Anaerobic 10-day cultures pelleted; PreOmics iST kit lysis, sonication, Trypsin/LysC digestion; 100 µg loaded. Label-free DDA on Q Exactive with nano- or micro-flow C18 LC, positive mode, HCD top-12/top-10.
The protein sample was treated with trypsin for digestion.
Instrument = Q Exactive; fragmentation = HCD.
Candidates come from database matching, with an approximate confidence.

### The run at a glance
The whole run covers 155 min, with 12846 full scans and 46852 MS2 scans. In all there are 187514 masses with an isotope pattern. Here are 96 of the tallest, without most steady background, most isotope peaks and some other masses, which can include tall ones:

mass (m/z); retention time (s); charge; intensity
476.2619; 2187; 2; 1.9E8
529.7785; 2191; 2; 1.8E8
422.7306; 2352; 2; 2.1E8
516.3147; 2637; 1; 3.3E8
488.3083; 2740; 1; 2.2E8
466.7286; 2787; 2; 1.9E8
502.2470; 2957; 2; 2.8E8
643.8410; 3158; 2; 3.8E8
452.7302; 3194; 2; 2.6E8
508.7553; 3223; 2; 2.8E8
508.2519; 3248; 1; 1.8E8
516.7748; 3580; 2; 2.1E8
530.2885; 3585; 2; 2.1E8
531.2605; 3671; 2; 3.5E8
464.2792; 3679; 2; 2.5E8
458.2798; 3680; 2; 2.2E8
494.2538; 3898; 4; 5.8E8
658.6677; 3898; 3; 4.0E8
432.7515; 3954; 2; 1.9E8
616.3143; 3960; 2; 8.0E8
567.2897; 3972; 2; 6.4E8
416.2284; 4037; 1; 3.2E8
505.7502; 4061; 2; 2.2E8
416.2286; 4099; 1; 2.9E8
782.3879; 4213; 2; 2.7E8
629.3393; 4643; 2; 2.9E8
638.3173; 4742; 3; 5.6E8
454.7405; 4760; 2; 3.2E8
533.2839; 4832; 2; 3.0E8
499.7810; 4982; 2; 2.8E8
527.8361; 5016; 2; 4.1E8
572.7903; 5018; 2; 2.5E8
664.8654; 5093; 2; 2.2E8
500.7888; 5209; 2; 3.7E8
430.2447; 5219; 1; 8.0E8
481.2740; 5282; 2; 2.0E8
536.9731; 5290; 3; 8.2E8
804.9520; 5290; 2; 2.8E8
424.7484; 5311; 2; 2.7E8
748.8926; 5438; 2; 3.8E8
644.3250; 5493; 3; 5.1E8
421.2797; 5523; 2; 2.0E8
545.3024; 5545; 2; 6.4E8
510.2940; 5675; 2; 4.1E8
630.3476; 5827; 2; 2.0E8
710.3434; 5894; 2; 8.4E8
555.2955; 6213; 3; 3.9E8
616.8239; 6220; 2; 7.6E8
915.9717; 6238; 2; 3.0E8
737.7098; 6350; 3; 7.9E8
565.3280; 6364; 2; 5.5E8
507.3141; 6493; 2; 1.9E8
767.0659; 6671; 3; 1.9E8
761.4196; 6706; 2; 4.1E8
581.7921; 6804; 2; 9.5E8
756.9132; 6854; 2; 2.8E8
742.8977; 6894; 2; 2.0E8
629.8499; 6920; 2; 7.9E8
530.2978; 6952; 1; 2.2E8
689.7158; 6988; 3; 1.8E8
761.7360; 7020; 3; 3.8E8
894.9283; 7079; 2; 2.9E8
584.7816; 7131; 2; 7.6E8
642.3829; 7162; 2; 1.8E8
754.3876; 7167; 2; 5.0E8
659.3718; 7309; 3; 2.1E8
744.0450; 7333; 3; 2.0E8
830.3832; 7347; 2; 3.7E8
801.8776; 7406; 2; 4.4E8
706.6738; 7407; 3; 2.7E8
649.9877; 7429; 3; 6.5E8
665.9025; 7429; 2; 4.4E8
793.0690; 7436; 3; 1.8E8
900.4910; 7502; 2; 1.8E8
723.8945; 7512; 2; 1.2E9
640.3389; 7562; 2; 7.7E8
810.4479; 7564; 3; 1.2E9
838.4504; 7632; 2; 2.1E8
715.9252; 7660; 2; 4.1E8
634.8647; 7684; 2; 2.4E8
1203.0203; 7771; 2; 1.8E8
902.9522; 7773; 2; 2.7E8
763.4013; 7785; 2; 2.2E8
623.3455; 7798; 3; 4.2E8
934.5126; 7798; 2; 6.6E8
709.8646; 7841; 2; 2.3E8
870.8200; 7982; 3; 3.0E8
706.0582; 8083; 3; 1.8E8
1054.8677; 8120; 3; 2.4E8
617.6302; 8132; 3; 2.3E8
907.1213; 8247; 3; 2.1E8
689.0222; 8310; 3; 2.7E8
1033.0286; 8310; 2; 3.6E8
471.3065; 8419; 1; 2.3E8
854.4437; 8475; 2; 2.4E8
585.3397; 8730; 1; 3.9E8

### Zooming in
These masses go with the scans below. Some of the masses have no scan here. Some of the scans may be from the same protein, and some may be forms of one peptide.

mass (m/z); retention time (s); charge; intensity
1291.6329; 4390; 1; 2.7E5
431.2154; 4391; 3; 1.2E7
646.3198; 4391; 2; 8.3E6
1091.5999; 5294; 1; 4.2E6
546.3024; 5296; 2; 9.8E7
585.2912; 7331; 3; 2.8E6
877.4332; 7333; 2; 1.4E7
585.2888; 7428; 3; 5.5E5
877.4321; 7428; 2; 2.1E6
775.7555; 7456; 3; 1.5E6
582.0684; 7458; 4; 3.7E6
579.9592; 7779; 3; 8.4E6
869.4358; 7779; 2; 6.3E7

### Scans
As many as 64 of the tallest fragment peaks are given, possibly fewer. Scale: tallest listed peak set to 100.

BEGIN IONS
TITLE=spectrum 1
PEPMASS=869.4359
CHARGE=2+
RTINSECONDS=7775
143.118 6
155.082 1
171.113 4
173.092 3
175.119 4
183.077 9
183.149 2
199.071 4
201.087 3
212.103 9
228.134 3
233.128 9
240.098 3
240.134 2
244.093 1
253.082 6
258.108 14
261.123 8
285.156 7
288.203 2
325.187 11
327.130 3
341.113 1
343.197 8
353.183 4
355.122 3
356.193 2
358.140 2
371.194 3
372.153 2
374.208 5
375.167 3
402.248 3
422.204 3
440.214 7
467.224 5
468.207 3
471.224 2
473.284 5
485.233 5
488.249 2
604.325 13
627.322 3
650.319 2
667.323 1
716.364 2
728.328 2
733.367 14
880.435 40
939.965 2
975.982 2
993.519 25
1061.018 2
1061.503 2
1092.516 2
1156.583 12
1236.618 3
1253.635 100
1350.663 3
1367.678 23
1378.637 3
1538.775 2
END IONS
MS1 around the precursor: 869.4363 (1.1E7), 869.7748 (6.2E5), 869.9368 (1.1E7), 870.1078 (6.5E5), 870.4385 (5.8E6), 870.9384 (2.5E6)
Top hit: EAGLNPYLFEMANIR
Est. probability: 99%
Protein: CoB--CoM heterodisulfide reductase iron-sulfur subunit A (MMINT_04810, R9T911, Methanomassiliicoccus intestinalis)
What each peak is: 175.119: y1, 288.203: y2, 402.248: y3, 473.284: y4, 604.325: y5, 733.367: y6, 880.435: y7, 993.519: y8, 1156.583: y9, 1253.635: y10, 627.322: y10 2+, 1367.678: y11, 201.087: b2, 258.108: b3, 371.194: b4, 485.233: b5, 1236.618: y10-NH3, 1350.663: y11-NH3, 183.077: b2-H2O, 240.098: b3-H2O, 353.183: b4-H2O, 467.224: b5-H2O, 468.207: b5-NH3, 728.328: b7-NH3, 173.092: a2, 343.197: a4, 143.118: GL-CO internal, 171.113: GL internal, 212.103: NP internal, 228.134: LN internal, 233.128: PY-CO internal, 261.123: PY internal, 285.156: GLN internal, 325.187: LNP internal, 356.193: AGLN internal, 374.208: PYL internal, 375.167: NPY internal, 488.249: LNPY internal, 650.319: PYLFE internal

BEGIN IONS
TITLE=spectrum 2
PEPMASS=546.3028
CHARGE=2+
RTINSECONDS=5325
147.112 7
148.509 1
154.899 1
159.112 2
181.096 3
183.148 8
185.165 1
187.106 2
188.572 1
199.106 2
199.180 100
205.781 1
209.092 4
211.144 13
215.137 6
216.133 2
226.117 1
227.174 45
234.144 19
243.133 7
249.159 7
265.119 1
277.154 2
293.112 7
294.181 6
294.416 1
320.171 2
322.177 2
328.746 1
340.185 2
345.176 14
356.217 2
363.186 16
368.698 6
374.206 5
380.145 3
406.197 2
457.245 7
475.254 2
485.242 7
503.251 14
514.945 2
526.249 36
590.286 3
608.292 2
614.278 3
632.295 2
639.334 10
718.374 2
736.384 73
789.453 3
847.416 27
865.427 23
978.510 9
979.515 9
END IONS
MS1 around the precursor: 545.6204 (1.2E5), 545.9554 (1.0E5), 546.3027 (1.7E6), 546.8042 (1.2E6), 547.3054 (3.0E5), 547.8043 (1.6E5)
Top hit: LLEPLYESK
Est. probability: 99%
Protein: CoB--CoM heterodisulfide reductase iron-sulfur subunit A (MMINT_04810, R9T911, Methanomassiliicoccus intestinalis)
What each peak is: 147.112: y1, 234.144: y2, 363.186: y3, 526.249: y4, 639.334: y5, 320.171: y5 2+, 736.384: y6, 368.698: y6 2+, 865.427: y7, 978.510: y8, 227.174: b2, 356.217: b3, 216.133: y2-H2O, 345.176: y3-H2O, 718.374: y6-H2O, 847.416: y7-H2O, 199.180: a2, 183.148: PL-CO internal, 211.144: PL internal, 215.137: LE-CO internal, 243.133: LE internal, 249.159: LY-CO internal, 265.119: YE-CO internal, 277.154: LY internal, 293.112: YE internal, 322.177: LEP-H2O internal, 340.185: LEP internal, 374.206: PLY internal, 380.145: YES internal, 406.197: LYE internal, 503.251: EPLY internal, 979.515: y8 isotope

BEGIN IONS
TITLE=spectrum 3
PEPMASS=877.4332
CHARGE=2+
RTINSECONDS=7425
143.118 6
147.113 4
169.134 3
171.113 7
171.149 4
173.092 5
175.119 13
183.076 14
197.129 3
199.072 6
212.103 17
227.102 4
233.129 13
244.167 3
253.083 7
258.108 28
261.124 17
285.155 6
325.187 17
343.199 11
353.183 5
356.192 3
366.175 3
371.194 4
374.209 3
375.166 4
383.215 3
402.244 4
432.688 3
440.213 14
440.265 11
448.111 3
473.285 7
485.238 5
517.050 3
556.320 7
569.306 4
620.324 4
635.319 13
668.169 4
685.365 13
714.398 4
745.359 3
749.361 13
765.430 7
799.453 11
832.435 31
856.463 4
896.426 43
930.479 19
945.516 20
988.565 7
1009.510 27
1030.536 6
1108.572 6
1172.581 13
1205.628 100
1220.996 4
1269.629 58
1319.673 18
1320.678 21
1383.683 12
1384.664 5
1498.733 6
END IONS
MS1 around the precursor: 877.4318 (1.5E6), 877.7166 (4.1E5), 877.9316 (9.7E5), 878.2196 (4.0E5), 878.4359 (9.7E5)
Against scan 1, the neutral mass is about 15.99 Da heavier. Recurring here: that scan's b3, b4, b5, y1, y3 and y4. Moved by the same mass: that scan's y5 to 620.324, y6 to 749.361, y7 to 896.426, y8 to 1009.510, y9 to 1172.581.
Top hit: EAGLNPYLFEM[+15.9949]ANIR
Est. probability: 99%
Protein: CoB--CoM heterodisulfide reductase iron-sulfur subunit A (MMINT_04810, R9T911, Methanomassiliicoccus intestinalis)
What each peak is: 175.119: y1, 402.244: y3, 473.285: y4, 620.324: y5, 749.361: y6, 896.426: y7, 1009.510: y8, 1172.581: y9, 1269.629: y10, 635.319: y10 2+, 1383.683: y11, 258.108: b3, 371.194: b4, 485.238: b5, 745.359: b7, 556.320: y5-CH4SO, 685.365: y6-CH4SO, 832.435: y7-CH4SO, 440.213: y7-NH3 2+, 945.516: y8-CH4SO, 1205.628: y10-CH4SO, 1319.673: y11-CH4SO, 183.076: b2-H2O, 353.183: b4-H2O, 173.092: a2, 343.199: a4, 285.155: GLN internal, 325.187: LNP internal, 356.192: AGLN internal, 374.209: PYL internal, 375.166: NPY internal, 1320.678: y11-CH4SO isotope

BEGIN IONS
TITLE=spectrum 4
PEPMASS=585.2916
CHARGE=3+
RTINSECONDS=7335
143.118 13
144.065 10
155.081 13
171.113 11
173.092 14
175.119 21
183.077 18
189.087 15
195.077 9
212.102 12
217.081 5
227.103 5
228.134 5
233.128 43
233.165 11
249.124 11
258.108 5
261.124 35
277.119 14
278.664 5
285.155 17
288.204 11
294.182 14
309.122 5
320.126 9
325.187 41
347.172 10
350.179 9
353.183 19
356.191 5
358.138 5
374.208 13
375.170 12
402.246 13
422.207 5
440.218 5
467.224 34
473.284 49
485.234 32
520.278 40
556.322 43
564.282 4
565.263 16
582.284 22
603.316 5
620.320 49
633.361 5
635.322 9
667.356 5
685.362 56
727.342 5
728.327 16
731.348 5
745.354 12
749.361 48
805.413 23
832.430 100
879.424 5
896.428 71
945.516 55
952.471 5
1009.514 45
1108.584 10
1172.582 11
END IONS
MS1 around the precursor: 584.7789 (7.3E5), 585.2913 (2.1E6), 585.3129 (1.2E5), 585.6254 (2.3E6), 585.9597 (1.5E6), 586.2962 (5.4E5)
The same neutral mass as scan 3, in a different charge state, but 2 min earlier. Shared peaks include that scan's y3, y4, y5, y6, y7, y8, y9 and y10 2+.
Top hit: EAGLNPYLFEM[+15.9949]ANIR
Est. probability: 99%
Protein: CoB--CoM heterodisulfide reductase iron-sulfur subunit A (MMINT_04810, R9T911, Methanomassiliicoccus intestinalis)
What each peak is: 175.119: y1, 288.204: y2, 402.246: y3, 473.284: y4, 620.320: y5, 749.361: y6, 896.428: y7, 1009.514: y8, 1172.582: y9, 635.322: y10 2+, 258.108: b3, 485.234: b5, 582.284: b6, 745.354: b7, 556.322: y5-CH4SO, 685.362: y6-CH4SO, 731.348: y6-H2O, 832.430: y7-CH4SO, 945.516: y8-CH4SO, 1108.584: y9-CH4SO, 603.316: y10-CH4SO 2+, 183.077: b2-H2O, 353.183: b4-H2O, 467.224: b5-H2O, 564.282: b6-H2O, 565.263: b6-NH3, 727.342: b7-H2O, 728.327: b7-NH3, 173.092: a2, 143.118: GL-CO internal, 171.113: GL internal, 212.102: NP internal, 228.134: LN internal, 233.128: PY-CO internal, 249.124: FE-CO internal, 261.124: PY internal, 277.119: FE internal, 285.155: GLN internal, 325.187: LNP internal, 356.191: AGLN internal, 374.208: PYL internal

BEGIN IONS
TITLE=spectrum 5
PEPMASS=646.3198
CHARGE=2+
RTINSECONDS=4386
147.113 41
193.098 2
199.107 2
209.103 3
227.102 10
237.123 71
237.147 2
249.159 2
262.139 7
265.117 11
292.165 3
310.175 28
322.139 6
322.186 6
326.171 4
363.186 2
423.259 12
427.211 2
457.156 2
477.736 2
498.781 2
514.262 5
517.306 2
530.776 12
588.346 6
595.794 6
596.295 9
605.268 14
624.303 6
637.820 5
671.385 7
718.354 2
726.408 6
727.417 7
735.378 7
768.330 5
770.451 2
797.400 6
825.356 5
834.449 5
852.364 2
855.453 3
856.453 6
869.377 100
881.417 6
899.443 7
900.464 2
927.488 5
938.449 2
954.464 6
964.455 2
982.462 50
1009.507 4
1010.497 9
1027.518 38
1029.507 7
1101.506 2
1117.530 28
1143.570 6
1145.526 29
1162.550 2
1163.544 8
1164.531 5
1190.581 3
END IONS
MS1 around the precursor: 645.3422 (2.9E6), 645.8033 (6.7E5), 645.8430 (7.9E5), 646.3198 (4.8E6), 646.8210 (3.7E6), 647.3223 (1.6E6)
Top hit: TYGFREDLYK
Est. probability: 99%
Protein: CoB--CoM heterodisulfide reductase iron-sulfur subunit A (MMINT_04810, R9T911, Methanomassiliicoccus intestinalis)
What each peak is: 147.113: y1, 310.175: y2, 423.259: y3, 1027.518: y8, 514.262: y8 2+, 1190.581: y9, 595.794: y9 2+, 265.117: b2, 322.139: b3, 869.377: b7, 982.462: b8, 1145.526: b9, 292.165: y2-H2O, 1009.507: y8-H2O, 1010.497: y8-NH3, 964.455: b8-H2O, 237.123: a2, 954.464: a8, 1117.530: a9, 596.295: y9 2+ isotope

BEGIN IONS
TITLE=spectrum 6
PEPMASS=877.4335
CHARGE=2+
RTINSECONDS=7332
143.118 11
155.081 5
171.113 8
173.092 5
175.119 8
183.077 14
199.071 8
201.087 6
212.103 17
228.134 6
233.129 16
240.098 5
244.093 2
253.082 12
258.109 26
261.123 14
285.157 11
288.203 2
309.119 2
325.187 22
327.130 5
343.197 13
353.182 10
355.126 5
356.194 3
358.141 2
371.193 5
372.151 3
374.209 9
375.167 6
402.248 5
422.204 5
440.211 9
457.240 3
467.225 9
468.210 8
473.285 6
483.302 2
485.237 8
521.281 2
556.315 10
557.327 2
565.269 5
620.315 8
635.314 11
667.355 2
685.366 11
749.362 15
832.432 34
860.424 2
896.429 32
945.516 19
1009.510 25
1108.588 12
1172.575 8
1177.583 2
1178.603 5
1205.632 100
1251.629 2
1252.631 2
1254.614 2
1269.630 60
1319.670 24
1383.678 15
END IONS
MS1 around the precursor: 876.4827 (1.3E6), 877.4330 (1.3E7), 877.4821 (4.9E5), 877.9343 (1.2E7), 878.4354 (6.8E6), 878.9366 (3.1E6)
Same neutral mass as scan 4, in a different charge state and at about the same time. Shared peaks include scan 4's y3, y4, y5, y6, y7, y8, y9 and y10 2+.
Top hit: EAGLNPYLFEM[+15.9949]ANIR
Est. probability: 99%
Protein: CoB--CoM heterodisulfide reductase iron-sulfur subunit A (MMINT_04810, R9T911, Methanomassiliicoccus intestinalis)
What each peak is: 175.119: y1, 288.203: y2, 402.248: y3, 473.285: y4, 620.315: y5, 749.362: y6, 896.429: y7, 1009.510: y8, 1172.575: y9, 1269.630: y10, 635.314: y10 2+, 1383.678: y11, 201.087: b2, 258.109: b3, 371.193: b4, 485.237: b5, 685.366: y6-CH4SO, 832.432: y7-CH4SO, 440.211: y7-NH3 2+, 945.516: y8-CH4SO, 1205.632: y10-CH4SO, 1251.629: y10-H2O, 1319.670: y11-CH4SO, 183.077: b2-H2O, 240.098: b3-H2O, 353.182: b4-H2O, 467.225: b5-H2O, 468.210: b5-NH3, 565.269: b6-NH3, 173.092: a2, 343.197: a4, 457.240: a5, 143.118: GL-CO internal, 171.113: GL internal, 212.103: NP internal, 228.134: LN internal, 233.129: PY-CO internal, 261.123: PY internal, 285.157: GLN internal, 325.187: LNP internal, 356.194: AGLN internal, 374.209: PYL internal, 375.167: NPY internal, 1252.631: y10-H2O isotope

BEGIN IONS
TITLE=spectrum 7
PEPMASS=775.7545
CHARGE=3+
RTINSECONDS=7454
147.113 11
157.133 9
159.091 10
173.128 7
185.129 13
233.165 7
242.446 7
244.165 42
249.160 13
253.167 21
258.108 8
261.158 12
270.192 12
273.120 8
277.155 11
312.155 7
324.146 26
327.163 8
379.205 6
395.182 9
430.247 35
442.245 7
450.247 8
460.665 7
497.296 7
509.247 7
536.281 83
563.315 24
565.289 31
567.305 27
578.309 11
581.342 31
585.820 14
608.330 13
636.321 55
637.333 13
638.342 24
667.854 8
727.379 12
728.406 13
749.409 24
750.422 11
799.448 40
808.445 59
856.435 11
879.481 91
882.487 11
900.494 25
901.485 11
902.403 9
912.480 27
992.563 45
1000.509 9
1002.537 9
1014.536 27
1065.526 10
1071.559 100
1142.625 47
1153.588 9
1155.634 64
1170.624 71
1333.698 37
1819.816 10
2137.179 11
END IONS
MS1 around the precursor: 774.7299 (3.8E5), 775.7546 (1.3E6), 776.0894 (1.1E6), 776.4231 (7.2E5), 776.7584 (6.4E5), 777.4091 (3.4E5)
Top hit: LRPVDFATNGVYLAGLAHWPK
Est. probability: 99%
Protein: CoB--CoM heterodisulfide reductase iron-sulfur subunit A (MMINT_04810, R9T911, Methanomassiliicoccus intestinalis)
What each peak is: 147.113: y1, 244.165: y2, 430.247: y3, 567.305: y4, 638.342: y5, 808.445: y7, 879.481: y8, 992.563: y9, 1155.634: y10, 578.309: y10 2+, 270.192: b2, 581.342: b5, 728.406: b6, 799.448: b7, 900.494: b8, 1014.536: b9, 1071.559: b10, 536.281: b10 2+, 1170.624: b11, 585.820: b11 2+, 1333.698: b12, 253.167: b2-NH3, 882.487: b8-H2O, 1153.588: b11-NH3, 1142.625: a11, 157.133: LA-CO internal, 185.129: LA internal, 249.160: YL-CO internal, 273.120: TNG internal, 277.155: YL internal, 312.155: PVD internal, 324.146: HW internal, 395.182: AHW internal, 159.091: immonium W

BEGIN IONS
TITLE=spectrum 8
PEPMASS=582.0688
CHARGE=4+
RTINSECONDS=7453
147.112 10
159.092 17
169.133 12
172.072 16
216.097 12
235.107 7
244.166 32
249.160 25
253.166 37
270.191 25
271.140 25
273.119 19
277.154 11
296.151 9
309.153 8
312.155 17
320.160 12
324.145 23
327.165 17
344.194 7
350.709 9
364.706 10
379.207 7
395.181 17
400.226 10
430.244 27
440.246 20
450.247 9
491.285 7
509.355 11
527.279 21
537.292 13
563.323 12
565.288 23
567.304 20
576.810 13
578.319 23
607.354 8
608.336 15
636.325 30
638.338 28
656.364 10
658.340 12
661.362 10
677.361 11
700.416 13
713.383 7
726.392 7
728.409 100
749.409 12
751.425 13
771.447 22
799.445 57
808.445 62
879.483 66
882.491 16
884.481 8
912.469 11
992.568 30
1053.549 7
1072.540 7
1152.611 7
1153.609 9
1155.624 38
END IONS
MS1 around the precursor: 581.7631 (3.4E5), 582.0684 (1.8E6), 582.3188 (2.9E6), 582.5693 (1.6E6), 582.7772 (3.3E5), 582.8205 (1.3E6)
The same neutral mass as scan 7, at another charge and at about the same time. Shared peaks include that scan's y3, y4, y5, y7, y8, y9, y10 and y10 2+.
Top hit: LRPVDFATNGVYLAGLAHWPK
Est. probability: 99%
Protein: CoB--CoM heterodisulfide reductase iron-sulfur subunit A (MMINT_04810, R9T911, Methanomassiliicoccus intestinalis)
What each peak is: 147.112: y1, 244.166: y2, 430.244: y3, 567.304: y4, 638.338: y5, 751.425: y6, 808.445: y7, 879.483: y8, 440.246: y8 2+, 992.568: y9, 1155.624: y10, 578.319: y10 2+, 656.364: y12 2+, 713.383: y13 2+, 270.191: b2, 728.409: b6, 364.706: b6 2+, 799.445: b7, 400.226: b7 2+, 253.166: b2-NH3, 882.491: b8-H2O, 1053.549: b10-H2O, 527.279: b10-H2O 2+, 1152.611: b11-H2O, 1153.609: b11-NH3, 576.810: b11-H2O 2+, 658.340: b12-H2O 2+, 700.416: a6, 771.447: a7, 172.072: NG internal, 216.097: TN internal, 249.160: YL-CO internal, 271.140: NGV internal, 273.119: TNG internal, 277.154: YL internal, 296.151: HW-CO internal, 312.155: PVD internal, 320.160: FAT internal, 324.145: HW internal, 379.207: GLAH internal, 395.181: AHW internal, 159.092: immonium W

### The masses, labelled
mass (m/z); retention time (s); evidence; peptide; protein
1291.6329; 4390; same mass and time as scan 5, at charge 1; TYGFREDLYK; CoB--CoM heterodisulfide reductase iron-sulfur subunit A (R9T911)
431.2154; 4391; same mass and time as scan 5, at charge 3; TYGFREDLYK; CoB--CoM heterodisulfide reductase iron-sulfur subunit A (R9T911)
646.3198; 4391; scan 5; TYGFREDLYK; CoB--CoM heterodisulfide reductase iron-sulfur subunit A (R9T911)
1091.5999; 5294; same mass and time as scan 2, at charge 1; LLEPLYESK; CoB--CoM heterodisulfide reductase iron-sulfur subunit A (R9T911)
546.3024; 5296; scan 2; LLEPLYESK; CoB--CoM heterodisulfide reductase iron-sulfur subunit A (R9T911)
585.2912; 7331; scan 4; EAGLNPYLFEM[+15.9949]ANIR; CoB--CoM heterodisulfide reductase iron-sulfur subunit A (R9T911)
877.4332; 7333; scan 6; EAGLNPYLFEM[+15.9949]ANIR; CoB--CoM heterodisulfide reductase iron-sulfur subunit A (R9T911)
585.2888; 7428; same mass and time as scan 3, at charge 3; EAGLNPYLFEM[+15.9949]ANIR; CoB--CoM heterodisulfide reductase iron-sulfur subunit A (R9T911)
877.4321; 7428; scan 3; EAGLNPYLFEM[+15.9949]ANIR; CoB--CoM heterodisulfide reductase iron-sulfur subunit A (R9T911)
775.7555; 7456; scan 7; LRPVDFATNGVYLAGLAHWPK; CoB--CoM heterodisulfide reductase iron-sulfur subunit A (R9T911)
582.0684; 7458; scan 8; LRPVDFATNGVYLAGLAHWPK; CoB--CoM heterodisulfide reductase iron-sulfur subunit A (R9T911)
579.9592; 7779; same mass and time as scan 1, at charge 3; EAGLNPYLFEMANIR; CoB--CoM heterodisulfide reductase iron-sulfur subunit A (R9T911)
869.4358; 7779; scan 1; EAGLNPYLFEMANIR; CoB--CoM heterodisulfide reductase iron-sulfur subunit A (R9T911)

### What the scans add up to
- Scans 1, 2, 3, 4, 5, 6, 7 and 8: 4 peptides of CoB--CoM heterodisulfide reductase iron-sulfur subunit A (MMINT_04810, R9T911, Methanomassiliicoccus intestinalis). These scans cover residues 535-549, 580-588, 783-792 and 875-895 of its 1007 residues.